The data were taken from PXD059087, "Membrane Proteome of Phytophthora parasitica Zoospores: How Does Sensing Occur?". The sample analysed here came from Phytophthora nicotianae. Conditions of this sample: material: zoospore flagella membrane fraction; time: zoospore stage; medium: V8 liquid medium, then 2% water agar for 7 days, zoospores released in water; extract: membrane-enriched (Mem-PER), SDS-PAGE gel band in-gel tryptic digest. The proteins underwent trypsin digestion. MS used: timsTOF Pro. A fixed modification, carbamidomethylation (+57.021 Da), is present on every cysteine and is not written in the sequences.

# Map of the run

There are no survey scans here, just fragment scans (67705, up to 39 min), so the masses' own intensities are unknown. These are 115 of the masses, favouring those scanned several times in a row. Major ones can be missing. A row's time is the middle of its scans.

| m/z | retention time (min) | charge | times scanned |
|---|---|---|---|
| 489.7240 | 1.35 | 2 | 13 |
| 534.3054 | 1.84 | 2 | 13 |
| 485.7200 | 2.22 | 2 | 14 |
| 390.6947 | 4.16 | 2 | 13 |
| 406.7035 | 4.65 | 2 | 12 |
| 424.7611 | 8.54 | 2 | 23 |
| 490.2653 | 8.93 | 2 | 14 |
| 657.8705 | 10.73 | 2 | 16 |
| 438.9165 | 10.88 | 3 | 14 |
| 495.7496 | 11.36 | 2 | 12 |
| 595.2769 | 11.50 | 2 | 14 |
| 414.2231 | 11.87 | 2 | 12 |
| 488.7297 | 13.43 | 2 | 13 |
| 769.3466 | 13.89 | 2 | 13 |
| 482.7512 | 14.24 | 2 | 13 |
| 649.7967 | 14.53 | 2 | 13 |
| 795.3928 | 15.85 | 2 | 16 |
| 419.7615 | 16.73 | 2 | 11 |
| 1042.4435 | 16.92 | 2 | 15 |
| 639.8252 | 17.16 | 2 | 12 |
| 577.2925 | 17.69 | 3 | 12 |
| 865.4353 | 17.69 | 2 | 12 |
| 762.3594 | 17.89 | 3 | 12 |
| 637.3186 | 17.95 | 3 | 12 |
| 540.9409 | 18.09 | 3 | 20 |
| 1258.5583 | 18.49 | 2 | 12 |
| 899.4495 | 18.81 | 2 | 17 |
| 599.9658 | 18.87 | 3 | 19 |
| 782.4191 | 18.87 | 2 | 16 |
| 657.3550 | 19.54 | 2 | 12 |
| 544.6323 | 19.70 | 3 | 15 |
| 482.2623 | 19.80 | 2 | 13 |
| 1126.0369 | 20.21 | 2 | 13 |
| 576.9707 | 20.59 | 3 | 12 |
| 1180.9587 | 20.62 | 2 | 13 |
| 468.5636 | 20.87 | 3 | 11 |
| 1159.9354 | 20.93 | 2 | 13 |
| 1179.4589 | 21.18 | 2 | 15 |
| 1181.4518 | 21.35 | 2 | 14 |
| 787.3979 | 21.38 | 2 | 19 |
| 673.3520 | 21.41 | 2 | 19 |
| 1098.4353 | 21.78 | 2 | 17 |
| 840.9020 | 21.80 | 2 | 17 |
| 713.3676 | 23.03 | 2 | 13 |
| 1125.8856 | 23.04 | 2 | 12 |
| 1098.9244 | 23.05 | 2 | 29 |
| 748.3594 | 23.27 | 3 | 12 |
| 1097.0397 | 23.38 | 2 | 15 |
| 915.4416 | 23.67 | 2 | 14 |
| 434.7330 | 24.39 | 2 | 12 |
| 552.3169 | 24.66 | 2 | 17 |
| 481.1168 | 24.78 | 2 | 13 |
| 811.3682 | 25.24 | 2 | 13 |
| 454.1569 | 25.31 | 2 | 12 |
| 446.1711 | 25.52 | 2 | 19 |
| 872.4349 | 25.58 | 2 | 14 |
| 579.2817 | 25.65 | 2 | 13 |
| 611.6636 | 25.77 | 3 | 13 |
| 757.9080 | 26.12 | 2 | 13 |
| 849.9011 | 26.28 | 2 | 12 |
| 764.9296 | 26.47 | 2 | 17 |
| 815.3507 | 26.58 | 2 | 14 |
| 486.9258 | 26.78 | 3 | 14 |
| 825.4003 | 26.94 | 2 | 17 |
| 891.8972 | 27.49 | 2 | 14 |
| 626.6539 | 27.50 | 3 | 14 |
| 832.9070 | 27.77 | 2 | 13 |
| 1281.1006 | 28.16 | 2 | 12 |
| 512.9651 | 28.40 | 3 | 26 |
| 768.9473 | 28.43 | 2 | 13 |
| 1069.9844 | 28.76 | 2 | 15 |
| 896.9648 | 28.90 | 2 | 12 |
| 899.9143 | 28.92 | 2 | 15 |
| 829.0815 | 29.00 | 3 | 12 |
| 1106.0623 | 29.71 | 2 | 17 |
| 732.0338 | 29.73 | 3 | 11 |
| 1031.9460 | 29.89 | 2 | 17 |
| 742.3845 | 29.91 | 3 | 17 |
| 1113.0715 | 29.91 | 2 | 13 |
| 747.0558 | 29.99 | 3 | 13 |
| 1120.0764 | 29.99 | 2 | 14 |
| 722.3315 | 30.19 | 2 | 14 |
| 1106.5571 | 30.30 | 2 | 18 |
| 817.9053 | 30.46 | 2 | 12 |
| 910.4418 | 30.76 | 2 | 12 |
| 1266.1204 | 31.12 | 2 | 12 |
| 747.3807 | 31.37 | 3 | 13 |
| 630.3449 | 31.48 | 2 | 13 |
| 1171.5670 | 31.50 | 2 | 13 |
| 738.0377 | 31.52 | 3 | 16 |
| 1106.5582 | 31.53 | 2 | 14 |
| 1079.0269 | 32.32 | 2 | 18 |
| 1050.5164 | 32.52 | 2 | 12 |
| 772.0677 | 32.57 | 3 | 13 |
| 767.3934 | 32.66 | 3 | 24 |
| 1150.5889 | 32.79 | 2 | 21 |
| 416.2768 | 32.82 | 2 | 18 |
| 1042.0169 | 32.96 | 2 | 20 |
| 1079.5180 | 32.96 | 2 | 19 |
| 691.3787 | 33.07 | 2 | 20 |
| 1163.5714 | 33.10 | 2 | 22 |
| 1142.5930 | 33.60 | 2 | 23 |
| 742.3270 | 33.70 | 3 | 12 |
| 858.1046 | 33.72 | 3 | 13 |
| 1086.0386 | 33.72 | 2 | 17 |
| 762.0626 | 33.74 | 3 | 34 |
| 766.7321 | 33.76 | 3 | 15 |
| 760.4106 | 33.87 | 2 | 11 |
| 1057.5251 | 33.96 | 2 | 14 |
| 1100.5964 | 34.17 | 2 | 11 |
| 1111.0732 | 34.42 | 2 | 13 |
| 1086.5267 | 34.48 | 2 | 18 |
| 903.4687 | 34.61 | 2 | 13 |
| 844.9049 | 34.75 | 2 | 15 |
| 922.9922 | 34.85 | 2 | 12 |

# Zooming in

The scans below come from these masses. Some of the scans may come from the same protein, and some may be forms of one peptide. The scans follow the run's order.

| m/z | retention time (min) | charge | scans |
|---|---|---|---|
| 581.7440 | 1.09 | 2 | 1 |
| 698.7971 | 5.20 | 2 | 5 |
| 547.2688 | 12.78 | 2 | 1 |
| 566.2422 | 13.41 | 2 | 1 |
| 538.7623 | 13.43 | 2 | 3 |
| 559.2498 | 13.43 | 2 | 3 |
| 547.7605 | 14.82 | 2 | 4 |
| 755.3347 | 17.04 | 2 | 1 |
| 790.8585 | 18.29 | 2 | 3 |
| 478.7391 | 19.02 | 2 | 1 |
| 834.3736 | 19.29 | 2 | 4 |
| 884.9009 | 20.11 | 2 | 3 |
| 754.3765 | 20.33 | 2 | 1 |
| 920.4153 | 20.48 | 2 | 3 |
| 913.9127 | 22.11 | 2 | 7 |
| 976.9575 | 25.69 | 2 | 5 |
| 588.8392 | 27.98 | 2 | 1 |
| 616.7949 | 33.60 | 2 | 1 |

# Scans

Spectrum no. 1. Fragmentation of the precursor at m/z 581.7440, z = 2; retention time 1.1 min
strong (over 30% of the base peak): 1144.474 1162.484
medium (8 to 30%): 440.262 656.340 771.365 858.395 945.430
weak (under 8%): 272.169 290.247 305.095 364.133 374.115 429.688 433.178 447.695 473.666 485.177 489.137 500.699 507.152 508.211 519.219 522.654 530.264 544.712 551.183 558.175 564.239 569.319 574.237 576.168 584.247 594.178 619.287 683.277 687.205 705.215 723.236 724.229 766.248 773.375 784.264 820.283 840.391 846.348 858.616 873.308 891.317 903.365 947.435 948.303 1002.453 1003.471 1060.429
Top candidate: CGSSDSEPAPR
Confidence: 99%
Could also be: none in contention
Protein: MARVEL domain-containing protein (L914_10627, W2N8Q4)
Peak annotations: y2 = 272.17; b3 = 305.10; b4-H2O = 374.12; y4 = 440.26; b5-H2O = 489.14; b5 = 507.15; b6-H2O = 576.17; b6 = 594.18; y6 = 656.34; b7-H2O = 705.22; b7 = 723.24; y7 = 771.37; b8 = 820.28; y8-H2O = 840.39; y8 = 858.40; b9-H2O = 873.31; b9 = 891.32; y9 = 945.43; y10 = 1002.45; parent = 1162.48

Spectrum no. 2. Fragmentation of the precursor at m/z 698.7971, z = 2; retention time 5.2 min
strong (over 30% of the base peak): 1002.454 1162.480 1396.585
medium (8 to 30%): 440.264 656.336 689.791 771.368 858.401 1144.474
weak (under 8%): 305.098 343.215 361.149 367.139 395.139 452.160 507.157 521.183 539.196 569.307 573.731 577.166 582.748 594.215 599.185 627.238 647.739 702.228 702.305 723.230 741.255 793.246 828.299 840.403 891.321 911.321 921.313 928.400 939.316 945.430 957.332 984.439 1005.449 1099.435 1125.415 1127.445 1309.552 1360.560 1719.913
Relative to scan 1, the neutral mass is about 234.11 Da heavier. Shared peaks include scan 1's y4, y6, y7, y8, y9 and y10. Moved by the same mass: scan 1's b3 to 539.20 (b5 here), b5 to 741.26 (b7 here), b6 to 828.30 (b8 here), b7 to 957.33 (b9 here), b9 to 1125.42 (b11 here).
Top candidate: SFCGSSDSEPAPR
Confidence: 99%
Could also be: none in contention
Protein: MARVEL domain-containing protein (L914_10627, W2N8Q4)
Peak annotations: y3 = 343.22; a3 = 367.14; b3 = 395.14; y4 = 440.26; b4 = 452.16; b5-H2O = 521.18; b5 = 539.20; y5 = 569.31; y6 = 656.34; parent-H2O++ = 689.79; b7 = 741.26; y7 = 771.37; b8 = 828.30; y8 = 858.40; y9-NH3 = 928.40; b9-H2O = 939.32; y9 = 945.43; b9 = 957.33; y10-H2O = 984.44; y10 = 1002.45; b11 = 1125.42; y11-H2O = 1144.47; y11 = 1162.48; y12 = 1309.55; parent = 1396.59

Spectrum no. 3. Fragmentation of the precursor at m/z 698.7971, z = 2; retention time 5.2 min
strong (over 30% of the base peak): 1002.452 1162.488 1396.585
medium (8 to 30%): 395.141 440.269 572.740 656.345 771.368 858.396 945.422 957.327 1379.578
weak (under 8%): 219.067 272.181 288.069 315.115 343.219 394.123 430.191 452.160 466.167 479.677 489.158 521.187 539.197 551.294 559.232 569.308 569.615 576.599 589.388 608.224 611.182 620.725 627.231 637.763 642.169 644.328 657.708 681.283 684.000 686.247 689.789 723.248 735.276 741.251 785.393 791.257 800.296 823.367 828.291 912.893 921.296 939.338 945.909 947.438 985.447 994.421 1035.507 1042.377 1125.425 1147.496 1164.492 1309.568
The same precursor as scan 2 and at about the same time. Recurring here: that scan's y5, y6, y7, y8, y9, y10, y11 and y12.
Top candidate: SFCGSSDSEPAPR
Confidence: 99%
Could also be: none in contention
Protein: MARVEL domain-containing protein (L914_10627, W2N8Q4)
Peak annotations: b3 = 395.14; y4 = 440.27; b4 = 452.16; b5-H2O = 521.19; b5 = 539.20; y5-H2O = 551.29; y5 = 569.31; y11-H2O++ = 572.74; b6-H2O = 608.22; y6 = 656.35; parent-H2O++ = 689.79; b7-H2O = 723.25; b7 = 741.25; y7 = 771.37; a8 = 800.30; b8 = 828.29; y8 = 858.40; b9-H2O = 939.34; y9 = 945.42; b9 = 957.33; y10-NH3 = 985.45; y10 = 1002.45; b11 = 1125.43; y11 = 1162.49; y12 = 1309.57; parent = 1396.59

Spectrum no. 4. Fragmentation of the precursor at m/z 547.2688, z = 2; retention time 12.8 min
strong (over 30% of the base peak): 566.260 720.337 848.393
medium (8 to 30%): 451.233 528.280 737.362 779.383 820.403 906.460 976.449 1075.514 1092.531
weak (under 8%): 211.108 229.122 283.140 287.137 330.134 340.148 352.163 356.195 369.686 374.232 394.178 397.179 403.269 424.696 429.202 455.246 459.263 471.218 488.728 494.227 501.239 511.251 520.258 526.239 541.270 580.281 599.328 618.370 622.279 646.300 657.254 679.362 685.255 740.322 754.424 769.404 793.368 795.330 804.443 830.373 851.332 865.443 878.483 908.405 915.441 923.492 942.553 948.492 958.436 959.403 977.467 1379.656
Top candidate: HVDVDPGQQV
Confidence: 99%
Could also be: none in contention
Protein: MARVEL domain-containing protein (L914_10627, W2N8Q4)
Peak annotations: y2-NH3 = 229.12; internal-PGQ = 283.14; b3 = 352.16; y3-H2O = 356.20; b8++ = 424.70; internal-VDVD = 429.20; b4 = 451.23; b9++ = 488.73; y5-NH3 = 511.25; y5 = 528.28; b5 = 566.26; b7 = 720.34; a8 = 820.40; b8-H2O = 830.37; b8 = 848.39; b9-H2O = 958.44; b9 = 976.45

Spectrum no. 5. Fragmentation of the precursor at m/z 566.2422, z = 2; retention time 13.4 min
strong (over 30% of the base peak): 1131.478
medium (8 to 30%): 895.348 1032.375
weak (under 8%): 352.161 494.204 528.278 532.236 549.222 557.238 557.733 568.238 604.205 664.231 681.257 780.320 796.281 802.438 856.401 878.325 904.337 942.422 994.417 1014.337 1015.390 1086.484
Compared with scan 4, this peptide measures about 37.95 Da heavier. Recurring here: scan 4's b3 and y5. Shifted by that mass: that scan's b5 to 604.21.
Top candidate: HVDVDPGQQV, carrying a calcium ion in place of two protons (+37.947 Da) at an undetermined site
Confidence: 90%
Could also be: none in contention
Protein: MARVEL domain-containing protein (L914_10627, W2N8Q4)
Peak annotations: b3 = 352.16; y5 = 528.28; parent-H2O++ = 557.24; parent-NH3++ = 557.73; b5 = 604.21; y6-NH3 = 664.23; y6 = 681.26; y7 = 780.32; y8-NH3 = 878.33; y8 = 895.35; y9 = 994.42; parent = 1131.48

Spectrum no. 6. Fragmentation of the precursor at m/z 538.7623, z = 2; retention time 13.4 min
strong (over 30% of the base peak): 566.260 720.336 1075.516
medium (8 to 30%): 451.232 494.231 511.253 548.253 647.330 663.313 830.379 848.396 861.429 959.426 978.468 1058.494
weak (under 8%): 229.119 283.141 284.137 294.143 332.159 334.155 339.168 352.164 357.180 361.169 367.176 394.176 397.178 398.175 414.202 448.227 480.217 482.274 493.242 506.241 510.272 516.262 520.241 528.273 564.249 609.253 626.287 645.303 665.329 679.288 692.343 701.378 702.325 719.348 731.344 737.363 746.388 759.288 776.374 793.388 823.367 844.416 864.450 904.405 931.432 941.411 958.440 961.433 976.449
Top candidate: HVDVDPGQQ(-17.03)V
Confidence: 40%
Could also be: none in contention
Protein: MARVEL domain-containing protein (L914_10627, W2N8Q4), if the peptide is right
Peak annotations: y2 = 229.12; internal-PGQ = 283.14; b6++ = 332.16; b3-H2O = 334.16; y3-H2O = 339.17; b3 = 352.16; y3 = 357.18; internal-PGQQ(-17.03) = 394.18; y4-NH3 = 397.18; y4 = 414.20; b4 = 451.23; b9++ = 480.22; y5-NH3 = 494.23; y5 = 511.25; b5-H2O = 548.25; b5 = 566.26; y6-NH3 = 609.25; y6 = 626.29; b6-H2O = 645.30; b6 = 663.31; a7 = 692.34; b7-H2O = 702.33; b7 = 720.34; b8-H2O = 830.38; b8 = 848.40; a9 = 931.43; b9-H2O = 941.41; b9 = 959.43

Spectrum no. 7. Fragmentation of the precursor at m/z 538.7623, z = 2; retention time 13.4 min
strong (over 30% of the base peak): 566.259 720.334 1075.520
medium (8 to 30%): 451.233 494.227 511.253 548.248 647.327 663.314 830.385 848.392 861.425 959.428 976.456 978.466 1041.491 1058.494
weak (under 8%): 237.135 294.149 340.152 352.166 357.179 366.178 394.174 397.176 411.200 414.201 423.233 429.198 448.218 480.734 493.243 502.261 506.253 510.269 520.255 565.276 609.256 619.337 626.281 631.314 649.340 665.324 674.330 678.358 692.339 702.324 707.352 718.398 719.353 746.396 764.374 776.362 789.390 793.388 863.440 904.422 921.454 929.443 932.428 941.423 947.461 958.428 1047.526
Top candidate: HVDVDPGQQ(-17.03)V
Confidence: 40%
Could also be: none in contention
Protein: MARVEL domain-containing protein (L914_10627, W2N8Q4), if the peptide is right
Peak annotations: b2 = 237.14; y3-NH3 = 340.15; b3 = 352.17; y3 = 357.18; internal-PGQQ(-17.03) = 394.17; y4-NH3 = 397.18; y4 = 414.20; internal-VDVD = 429.20; b4 = 451.23; y5-NH3 = 494.23; y5 = 511.25; b5-H2O = 548.25; b5 = 566.26; y6-NH3 = 609.26; y6 = 626.28; b6 = 663.31; a7 = 692.34; b7-H2O = 702.32; b7 = 720.33; b8-H2O = 830.39; b8 = 848.39; b9-H2O = 941.42; b9 = 959.43

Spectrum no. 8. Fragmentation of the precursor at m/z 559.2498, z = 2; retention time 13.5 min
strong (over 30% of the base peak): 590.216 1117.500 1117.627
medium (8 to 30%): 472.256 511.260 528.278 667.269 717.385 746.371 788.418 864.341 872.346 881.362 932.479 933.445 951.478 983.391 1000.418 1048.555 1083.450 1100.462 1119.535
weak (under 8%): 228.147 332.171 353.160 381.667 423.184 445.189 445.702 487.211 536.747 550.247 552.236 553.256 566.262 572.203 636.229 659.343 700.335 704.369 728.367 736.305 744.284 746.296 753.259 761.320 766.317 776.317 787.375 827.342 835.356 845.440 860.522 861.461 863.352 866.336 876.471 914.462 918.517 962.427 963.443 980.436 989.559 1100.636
Compared with scan 4, the neutral mass is about 23.96 Da heavier. Shared peaks include that scan's y5. Shifted by that mass: that scan's b5 to 590.22, b7 to 744.28, b8 to 872.35, b9 to 1000.42.
Top candidate: HVDVDPGQQV, carrying an aluminium ion in place of three protons (+23.958 Da) at an undetermined site
Confidence: 90%
Could also be: none in contention
Protein: MARVEL domain-containing protein (L914_10627, W2N8Q4)
Peak annotations: y5-NH3 = 511.26; y5 = 528.28; parent-H2O++ = 550.25; b5-H2O = 572.20; b5 = 590.22; y6 = 667.27; b7 = 744.28; y7 = 766.32; y8-H2O = 863.35; y8-NH3 = 864.34; b8 = 872.35; y8 = 881.36; y9-H2O = 962.43; y9 = 980.44; b9-NH3 = 983.39; b9 = 1000.42

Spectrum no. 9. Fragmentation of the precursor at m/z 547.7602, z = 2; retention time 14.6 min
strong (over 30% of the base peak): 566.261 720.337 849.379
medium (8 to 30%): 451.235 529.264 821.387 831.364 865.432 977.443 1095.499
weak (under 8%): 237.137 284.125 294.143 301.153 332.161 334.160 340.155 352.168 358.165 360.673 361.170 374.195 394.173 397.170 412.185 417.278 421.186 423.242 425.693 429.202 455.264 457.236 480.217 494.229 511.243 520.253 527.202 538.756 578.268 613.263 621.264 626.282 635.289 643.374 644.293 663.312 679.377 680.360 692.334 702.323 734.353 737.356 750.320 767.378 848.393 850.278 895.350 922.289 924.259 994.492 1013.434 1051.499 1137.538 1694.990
Relative to scan 4, the neutral mass is about 0.98 Da heavier. Shared peaks include scan 4's b3, b4, b5 and b7. Shifted by that mass: scan 4's b8 to 849.38, b9 to 977.44, y5 to 529.26.
Top candidate: HVDVDPGQ(+0.98)QV
Confidence: 70%
Could also be: HVDVDPGQQ(+0.98)V (25%)
Protein: MARVEL domain-containing protein (L914_10627, W2N8Q4)
Peak annotations (top candidate): b2 = 237.14; internal-PGQ(+0.98) = 284.13; b6++ = 332.16; b3 = 352.17; y3-NH3 = 358.17; b7++ = 360.67; internal-PGQ(+0.98)Q = 412.19; internal-VDVD = 429.20; b4 = 451.24; b9-H2O++ = 480.22; y5 = 529.26; parent-H2O++ = 538.76; b5 = 566.26; y6-H2O = 626.28; y6 = 644.29; b6 = 663.31; b7-H2O = 702.32; b7 = 720.34; a8 = 821.39; b8-H2O = 831.36; b8 = 849.38; b9 = 977.44

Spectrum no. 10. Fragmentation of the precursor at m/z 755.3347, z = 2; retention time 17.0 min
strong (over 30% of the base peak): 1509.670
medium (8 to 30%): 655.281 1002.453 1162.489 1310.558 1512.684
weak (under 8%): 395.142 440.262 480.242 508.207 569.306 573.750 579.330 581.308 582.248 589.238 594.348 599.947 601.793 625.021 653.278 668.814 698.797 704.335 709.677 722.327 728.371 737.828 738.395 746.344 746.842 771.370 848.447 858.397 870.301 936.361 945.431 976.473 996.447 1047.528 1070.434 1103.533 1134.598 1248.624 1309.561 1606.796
Relative to scan 2, the neutral mass is about 113.08 Da heavier. Recurring here: scan 2's y4, y5, y7, y8, y9, y10, y11 and y12.
Top candidate: LSFCGSSDSEPAPR
Confidence: 99%
Could also be: none in contention
Protein: MARVEL domain-containing protein (L914_10627, W2N8Q4)
Peak annotations: internal-SFC = 395.14; y4 = 440.26; y5 = 569.31; y12++ = 655.28; y13++ = 698.80; parent-H2O++ = 746.34; parent-H2O++ M+1 = 746.84; y7 = 771.37; y8 = 858.40; y9 = 945.43; y10 = 1002.45; y11 = 1162.49; y12 = 1309.56; parent = 1509.67

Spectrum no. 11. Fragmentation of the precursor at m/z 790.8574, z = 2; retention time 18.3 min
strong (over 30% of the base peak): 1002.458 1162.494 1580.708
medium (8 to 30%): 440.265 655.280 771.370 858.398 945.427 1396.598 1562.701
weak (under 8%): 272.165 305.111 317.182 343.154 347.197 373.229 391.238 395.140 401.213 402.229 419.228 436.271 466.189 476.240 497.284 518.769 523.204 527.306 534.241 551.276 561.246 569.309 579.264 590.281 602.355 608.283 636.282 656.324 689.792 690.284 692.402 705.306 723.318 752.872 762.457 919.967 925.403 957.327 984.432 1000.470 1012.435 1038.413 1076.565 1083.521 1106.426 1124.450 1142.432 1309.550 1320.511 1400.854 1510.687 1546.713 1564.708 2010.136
Against scan 10, this peptide measures about 71.05 Da heavier. The peaks in common include scan 10's y4, y5, y7, y8, y9, y10, y11 and y12++.
Top candidate: ALSFCGSSDSEPAPR
Confidence: 99%
Could also be: none in contention
Protein: MARVEL domain-containing protein (L914_10627, W2N8Q4)
Peak annotations: b3 = 272.17; a4 = 391.24; internal-SFC = 395.14; b4-H2O = 401.21; b4 = 419.23; y4 = 440.27; b5-H2O = 561.25; y5 = 569.31; b5 = 579.26; b6 = 636.28; y12++ = 655.28; y6 = 656.32; y13-H2O++ = 689.79; y13-NH3++ = 690.28; b7-H2O = 705.31; b7 = 723.32; y7 = 771.37; y8 = 858.40; y9 = 945.43; y10-H2O = 984.43; y10 = 1002.46; y11 = 1162.49; b13 = 1309.55; y13 = 1396.60; parent = 1580.71

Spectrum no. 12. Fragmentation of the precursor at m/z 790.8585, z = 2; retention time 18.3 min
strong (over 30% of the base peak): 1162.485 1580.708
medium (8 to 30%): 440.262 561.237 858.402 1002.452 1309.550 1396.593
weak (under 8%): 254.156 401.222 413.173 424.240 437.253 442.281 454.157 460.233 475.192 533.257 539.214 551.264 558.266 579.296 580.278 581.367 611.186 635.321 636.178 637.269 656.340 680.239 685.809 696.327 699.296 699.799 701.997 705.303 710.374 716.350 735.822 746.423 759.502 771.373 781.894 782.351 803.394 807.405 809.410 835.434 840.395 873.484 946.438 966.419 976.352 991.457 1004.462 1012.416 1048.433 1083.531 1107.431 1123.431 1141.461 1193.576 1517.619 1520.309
Same precursor as scan 11 and at about the same time. Recurring here: that scan's b13, y4, y6, y7, y8, y10, y11 and y13.
Top candidate: ALSFCGSSDSEPAPR
Confidence: 99%
Could also be: none in contention
Protein: MARVEL domain-containing protein (L914_10627, W2N8Q4)
Peak annotations: b3-H2O = 254.16; b4-H2O = 401.22; y4 = 440.26; y6 = 656.34; b7-H2O = 705.30; y7 = 771.37; parent-NH3++ = 782.35; y8-H2O = 840.40; y8 = 858.40; y10 = 1002.45; b10 = 1012.42; b11-H2O = 1123.43; b11 = 1141.46; y11 = 1162.49; b13 = 1309.55; y13 = 1396.59; parent = 1580.71

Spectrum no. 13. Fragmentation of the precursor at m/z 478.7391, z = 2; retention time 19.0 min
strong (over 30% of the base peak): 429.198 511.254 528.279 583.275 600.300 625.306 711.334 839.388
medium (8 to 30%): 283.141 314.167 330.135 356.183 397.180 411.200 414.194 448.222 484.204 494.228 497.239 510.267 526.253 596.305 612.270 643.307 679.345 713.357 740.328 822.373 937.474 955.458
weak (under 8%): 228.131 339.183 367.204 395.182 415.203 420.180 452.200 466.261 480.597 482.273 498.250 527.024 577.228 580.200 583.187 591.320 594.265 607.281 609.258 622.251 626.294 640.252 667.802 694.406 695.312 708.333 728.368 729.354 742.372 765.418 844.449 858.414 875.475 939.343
Compared with scan 4, this peptide measures about 137.06 Da lighter. Shared peaks include scan 4's y5. Moved by the same mass: scan 4's b4 to 314.17 (b3 here), b5 to 429.20 (b4 here), b7 to 583.28 (b6 here), b8 to 711.33 (b7 here), b9 to 839.39 (b8 here).
Top candidate: VDVDPGQQV
Confidence: 99%
Could also be: none in contention
Protein: MARVEL domain-containing protein (L914_10627, W2N8Q4)
Peak annotations: internal-PGQ = 283.14; b3 = 314.17; internal-PGQQ = 411.20; y4-NH3 = 414.19; b4 = 429.20; y5-NH3 = 511.25; b5 = 526.25; y5 = 528.28; b6 = 583.28; y6 = 643.31; b7 = 711.33; y7 = 742.37; b8-NH3 = 822.37; b8 = 839.39

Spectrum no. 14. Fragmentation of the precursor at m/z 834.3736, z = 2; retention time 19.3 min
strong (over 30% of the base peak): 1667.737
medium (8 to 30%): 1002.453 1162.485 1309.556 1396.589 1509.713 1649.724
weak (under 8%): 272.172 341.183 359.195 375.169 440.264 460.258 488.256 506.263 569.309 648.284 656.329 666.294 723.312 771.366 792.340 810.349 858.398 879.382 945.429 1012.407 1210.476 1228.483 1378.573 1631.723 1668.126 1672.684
Against scan 12, the neutral mass is about 87.03 Da heavier. The peaks in common include that scan's y4, y7, y8, y10 and y11. Moved by the same mass: scan 12's b11 to 1228.48 (b12 here).
Top candidate: SALSFCGSSDSEPAPR
Confidence: 99%
Could also be: none in contention
Protein: MARVEL domain-containing protein (L914_10627, W2N8Q4)
Peak annotations: y2 = 272.17; b4-H2O = 341.18; b4 = 359.20; y4 = 440.26; b5-H2O = 488.26; b5 = 506.26; y5 = 569.31; b6-H2O = 648.28; b6 = 666.29; b7 = 723.31; y7 = 771.37; b8-H2O = 792.34; b8 = 810.35; y8 = 858.40; y9 = 945.43; y10 = 1002.45; b10 = 1012.41; y11 = 1162.49; b12-H2O = 1210.48; b12 = 1228.48; y12 = 1309.56; b14-H2O = 1378.57; parent = 1667.74

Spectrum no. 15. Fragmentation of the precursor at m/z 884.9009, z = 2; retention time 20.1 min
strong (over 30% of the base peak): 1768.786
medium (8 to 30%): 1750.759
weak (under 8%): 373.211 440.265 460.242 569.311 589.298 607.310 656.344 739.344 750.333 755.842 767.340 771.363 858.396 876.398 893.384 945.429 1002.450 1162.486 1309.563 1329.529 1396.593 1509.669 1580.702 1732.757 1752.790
Against scan 14, this peptide measures about 101.05 Da heavier. The peaks in common include that scan's y4, y5, y7, y8, y9, y10, y11 and y12. Shifted by that mass: that scan's b4 to 460.24 (b5 here), b5 to 607.31 (b6 here), b6 to 767.34 (b7 here), b12 to 1329.53 (b13 here).
Top candidate: TSALSFCGSSDSEPAPR
Confidence: 99%
Could also be: none in contention
Protein: MARVEL domain-containing protein (L914_10627, W2N8Q4)
Peak annotations: b4 = 373.21; y4 = 440.27; b5 = 460.24; y5 = 569.31; b6-H2O = 589.30; b6 = 607.31; y6 = 656.34; a7 = 739.34; b7 = 767.34; y7 = 771.36; y8 = 858.40; b9-H2O = 893.38; y9 = 945.43; y10 = 1002.45; y11 = 1162.49; y12 = 1309.56; b13 = 1329.53; y13 = 1396.59; y14 = 1509.67; y15 = 1580.70; parent = 1768.79

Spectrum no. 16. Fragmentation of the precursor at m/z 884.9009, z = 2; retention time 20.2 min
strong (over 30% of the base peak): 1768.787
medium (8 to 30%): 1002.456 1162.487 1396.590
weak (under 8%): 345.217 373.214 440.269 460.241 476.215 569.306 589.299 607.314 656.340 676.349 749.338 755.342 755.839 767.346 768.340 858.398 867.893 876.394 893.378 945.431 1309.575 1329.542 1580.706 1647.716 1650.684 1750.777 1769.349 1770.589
The same precursor as scan 15 and at about the same time. The peaks in common include scan 15's y6, y8, y9, y10, y11, y12, y13 and y15.
Top candidate: TSALSFCGSSDSEPAPR
Confidence: 99%
Could also be: none in contention
Protein: MARVEL domain-containing protein (L914_10627, W2N8Q4)
Peak annotations: a4 = 345.22; b4 = 373.21; y4 = 440.27; b5 = 460.24; y5 = 569.31; b6-H2O = 589.30; b6 = 607.31; y6 = 656.34; b7-H2O = 749.34; y14++ = 755.34; b7 = 767.35; y8 = 858.40; parent-NH3++ = 876.39; b9-H2O = 893.38; y9 = 945.43; y10 = 1002.46; y11 = 1162.49; y12 = 1309.58; b13 = 1329.54; y13 = 1396.59; y15 = 1580.71; parent = 1768.79

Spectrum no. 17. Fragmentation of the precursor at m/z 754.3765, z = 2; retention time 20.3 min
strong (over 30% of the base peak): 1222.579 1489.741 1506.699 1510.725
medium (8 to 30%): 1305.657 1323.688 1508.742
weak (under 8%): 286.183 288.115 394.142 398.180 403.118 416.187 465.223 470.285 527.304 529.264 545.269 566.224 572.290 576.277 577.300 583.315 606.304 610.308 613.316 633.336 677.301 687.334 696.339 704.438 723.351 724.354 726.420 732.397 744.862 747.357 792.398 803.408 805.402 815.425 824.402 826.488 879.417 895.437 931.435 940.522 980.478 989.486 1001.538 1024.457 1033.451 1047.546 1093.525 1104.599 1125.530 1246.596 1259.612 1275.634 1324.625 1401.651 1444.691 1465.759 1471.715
Top candidate: LATPTEATFSDAQR
Confidence: 99%
Could also be: none in contention
Protein: RGS domain-containing protein (L914_01743, W2P4U7)
Peak annotations: b3 = 286.18; y5 = 576.28; b6 = 613.32; y6 = 723.35; y7 = 824.40; y8 = 895.44; y10 = 1125.53; y11 = 1222.58

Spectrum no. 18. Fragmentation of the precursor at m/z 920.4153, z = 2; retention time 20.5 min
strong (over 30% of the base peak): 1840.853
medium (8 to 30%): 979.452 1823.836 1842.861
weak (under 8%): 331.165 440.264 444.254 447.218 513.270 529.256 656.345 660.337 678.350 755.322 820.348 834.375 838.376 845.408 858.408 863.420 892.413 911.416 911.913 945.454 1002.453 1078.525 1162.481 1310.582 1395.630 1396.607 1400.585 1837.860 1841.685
Against scan 15, this peptide measures about 71.03 Da heavier. Recurring here: scan 15's y4, y6, y8, y10, y11 and y13. Shifted by that mass: that scan's b6 to 678.35 (b7 here), b7 to 838.38 (b8 here), b13 to 1400.59 (b14 here).
Top candidate: ATSALSFCGSSDSEPAPR
Confidence: 90%
Could also be: none in contention
Protein: MARVEL domain-containing protein (L914_10627, W2N8Q4)
Peak annotations: b4 = 331.17; y4 = 440.26; b5 = 444.25; b6-H2O = 513.27; y6 = 656.35; b7-H2O = 660.34; b7 = 678.35; y14++ = 755.32; y16++ = 834.38; b8 = 838.38; y8 = 858.41; parent-H2O++ = 911.42; parent-NH3++ = 911.91; y10 = 1002.45; y11 = 1162.48; y13 = 1396.61; b14 = 1400.59

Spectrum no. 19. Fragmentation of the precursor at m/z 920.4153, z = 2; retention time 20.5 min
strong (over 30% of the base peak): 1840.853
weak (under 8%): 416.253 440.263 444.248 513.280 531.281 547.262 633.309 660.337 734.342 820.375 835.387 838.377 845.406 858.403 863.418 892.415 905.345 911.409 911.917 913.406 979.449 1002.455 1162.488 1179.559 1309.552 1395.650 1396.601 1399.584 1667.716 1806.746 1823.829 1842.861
The same precursor as scan 18 and at about the same time. The peaks in common include that scan's b5, b8, y4, y8, y10, y11 and y13.
Top candidate: ATSALSFCGSSDSEPAPR
Confidence: 90%
Could also be: none in contention
Protein: MARVEL domain-containing protein (L914_10627, W2N8Q4)
Peak annotations: a5 = 416.25; y4 = 440.26; b5 = 444.25; b6-H2O = 513.28; b6 = 531.28; b7-H2O = 660.34; b8-H2O = 820.38; b8 = 838.38; y8 = 858.40; parent-H2O++ = 911.41; parent-NH3++ = 911.92; y10 = 1002.46; y11 = 1162.49; y12 = 1309.55; y13 = 1396.60; y16 = 1667.72

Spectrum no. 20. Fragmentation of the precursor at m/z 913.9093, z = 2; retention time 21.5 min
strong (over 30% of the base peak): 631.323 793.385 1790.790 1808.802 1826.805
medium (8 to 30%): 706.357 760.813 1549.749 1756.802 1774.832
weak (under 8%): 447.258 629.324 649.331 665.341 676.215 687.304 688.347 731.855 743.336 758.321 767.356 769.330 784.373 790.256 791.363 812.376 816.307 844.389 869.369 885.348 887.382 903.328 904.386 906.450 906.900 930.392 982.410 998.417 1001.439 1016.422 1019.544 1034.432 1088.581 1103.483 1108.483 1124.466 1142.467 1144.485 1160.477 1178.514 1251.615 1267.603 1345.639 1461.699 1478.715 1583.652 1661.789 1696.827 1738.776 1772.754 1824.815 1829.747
Top candidate: not identified

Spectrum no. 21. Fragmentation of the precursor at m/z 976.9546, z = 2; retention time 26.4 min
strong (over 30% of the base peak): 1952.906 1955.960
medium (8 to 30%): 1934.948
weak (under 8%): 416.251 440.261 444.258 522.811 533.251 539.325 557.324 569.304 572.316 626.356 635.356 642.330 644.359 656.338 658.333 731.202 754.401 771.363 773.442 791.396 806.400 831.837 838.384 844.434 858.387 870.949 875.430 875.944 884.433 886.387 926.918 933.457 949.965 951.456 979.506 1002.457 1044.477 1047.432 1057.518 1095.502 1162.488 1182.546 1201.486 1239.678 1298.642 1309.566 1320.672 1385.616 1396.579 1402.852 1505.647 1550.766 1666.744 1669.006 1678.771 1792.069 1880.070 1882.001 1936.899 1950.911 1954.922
Against scan 18, the neutral mass is about 113.08 Da heavier. Recurring here: that scan's y4, y6, y10, y11 and y13. Shifted by that mass: that scan's b5 to 557.32 (b6 here), b8 to 951.46 (b9 here).
Top candidate: LATSALSFCGSSDSEPAPR
Confidence: 99%
Could also be: none in contention
Protein: MARVEL domain-containing protein (L914_10627, W2N8Q4)
Peak annotations: y4 = 440.26; b6-H2O = 539.33; b6 = 557.32; y5 = 569.30; b7-H2O = 626.36; b7 = 644.36; y6 = 656.34; y7 = 771.36; y8 = 858.39; b9-H2O = 933.46; b9 = 951.46; y10 = 1002.46; b11 = 1095.50; y11 = 1162.49; b12 = 1182.55; y12 = 1309.57; y13 = 1396.58; parent = 1952.91

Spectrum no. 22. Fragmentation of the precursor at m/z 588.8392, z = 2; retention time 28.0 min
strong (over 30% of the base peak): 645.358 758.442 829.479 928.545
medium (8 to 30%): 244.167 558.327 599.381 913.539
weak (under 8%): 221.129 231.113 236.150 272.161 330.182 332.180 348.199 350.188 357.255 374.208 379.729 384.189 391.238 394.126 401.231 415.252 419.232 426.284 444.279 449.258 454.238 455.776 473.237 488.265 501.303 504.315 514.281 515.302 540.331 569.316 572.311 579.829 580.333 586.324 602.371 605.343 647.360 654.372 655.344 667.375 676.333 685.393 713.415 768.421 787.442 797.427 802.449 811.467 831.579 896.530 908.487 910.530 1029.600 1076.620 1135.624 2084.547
Top candidate: FTVALSGGSLPK
Confidence: 99%
Could also be: none in contention
Protein: 6-phosphogluconolactonase (AM587_10010997, W2G363)
Peak annotations: a2 = 221.13; b2-H2O = 231.11; y2 = 244.17; internal-TVA = 272.16; b3-H2O = 330.18; y3 = 357.26; y8++ = 379.73; a4 = 391.24; b4 = 419.23; y4 = 444.28; y10-H2O++ = 455.78; y5 = 501.30; y11++ = 515.30; y6 = 558.33; parent-H2O++ = 579.83; parent-NH3++ = 580.33; y7 = 645.36; y8 = 758.44; y9-H2O = 811.47; y9 = 829.48; y10-H2O = 910.53; y10 = 928.55; y11 = 1029.60

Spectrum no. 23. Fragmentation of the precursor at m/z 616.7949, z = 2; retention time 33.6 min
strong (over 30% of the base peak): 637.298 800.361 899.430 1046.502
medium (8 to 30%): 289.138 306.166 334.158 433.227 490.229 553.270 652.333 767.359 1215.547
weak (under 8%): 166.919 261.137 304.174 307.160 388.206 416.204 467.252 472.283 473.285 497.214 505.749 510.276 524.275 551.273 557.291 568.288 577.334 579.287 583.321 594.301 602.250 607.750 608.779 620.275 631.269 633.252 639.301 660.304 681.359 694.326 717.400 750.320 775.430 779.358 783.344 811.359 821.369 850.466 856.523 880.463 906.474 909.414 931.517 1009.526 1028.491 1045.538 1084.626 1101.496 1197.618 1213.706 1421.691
Top candidate: WFVYFADER
Confidence: 99%
Could also be: none in contention
Protein: 6-phosphogluconolactonase (AM587_10010997, W2G363)
Peak annotations: a2 = 306.17; b2 = 334.16; b3 = 433.23; y4 = 490.23; y5-NH3 = 620.28; y5 = 637.30; y6-NH3 = 783.34; y6 = 800.36; y7 = 899.43; y8-H2O = 1028.49; y8 = 1046.50

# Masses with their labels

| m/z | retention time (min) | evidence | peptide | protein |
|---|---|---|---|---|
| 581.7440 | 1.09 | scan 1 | CGSSDSEPAPR | MARVEL domain-containing protein (W2N8Q4) |
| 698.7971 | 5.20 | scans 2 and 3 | SFCGSSDSEPAPR | MARVEL domain-containing protein (W2N8Q4) |
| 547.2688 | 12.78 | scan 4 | HVDVDPGQQV | MARVEL domain-containing protein (W2N8Q4) |
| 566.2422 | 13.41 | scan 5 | HVDVDPGQQV with a calcium ion in place of two protons (+37.947 Da); the site is not settled | MARVEL domain-containing protein (W2N8Q4) |
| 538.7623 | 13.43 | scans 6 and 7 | HVDVDPGQQ(-17.03)V (only a guess) | MARVEL domain-containing protein (W2N8Q4), if the peptide is right |
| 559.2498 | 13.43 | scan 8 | HVDVDPGQQV, carrying an aluminium ion in place of three protons (+23.958 Da) at an undetermined site | MARVEL domain-containing protein (W2N8Q4) |
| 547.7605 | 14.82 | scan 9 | HVDVDPGQ(+0.98)QV (site uncertain) | MARVEL domain-containing protein (W2N8Q4) |
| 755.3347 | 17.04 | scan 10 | LSFCGSSDSEPAPR | MARVEL domain-containing protein (W2N8Q4) |
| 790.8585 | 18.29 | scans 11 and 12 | ALSFCGSSDSEPAPR | MARVEL domain-containing protein (W2N8Q4) |
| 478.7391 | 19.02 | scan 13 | VDVDPGQQV | MARVEL domain-containing protein (W2N8Q4) |
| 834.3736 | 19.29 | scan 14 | SALSFCGSSDSEPAPR | MARVEL domain-containing protein (W2N8Q4) |
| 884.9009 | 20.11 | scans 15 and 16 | TSALSFCGSSDSEPAPR | MARVEL domain-containing protein (W2N8Q4) |
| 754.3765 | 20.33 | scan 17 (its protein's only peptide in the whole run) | LATPTEATFSDAQR | RGS domain-containing protein (W2P4U7) (rests on one peptide) |
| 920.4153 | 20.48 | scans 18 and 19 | ATSALSFCGSSDSEPAPR | MARVEL domain-containing protein (W2N8Q4) |
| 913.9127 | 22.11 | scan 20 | unknown | - |
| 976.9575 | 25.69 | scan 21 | LATSALSFCGSSDSEPAPR | MARVEL domain-containing protein (W2N8Q4) |
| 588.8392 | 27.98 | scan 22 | FTVALSGGSLPK | 6-phosphogluconolactonase (W2G363) |
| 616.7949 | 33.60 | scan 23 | WFVYFADER | 6-phosphogluconolactonase (W2G363) |

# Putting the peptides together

- Scans 1, 2, 3, 4, 5, 8, 9, 10, 11, 12, 13, 14, 15, 16, 18, 19 and 21: 10 peptides of MARVEL domain-containing protein (L914_10627, W2N8Q4). These scans cover residues 329-357 of its 357 residues. Scans 6 and 7 may belong here too.
- Scans 22 and 23: 2 peptides of 6-phosphogluconolactonase (AM587_10010997, W2G363). These scans cover residues 34-45 and 63-71 of its 245 residues.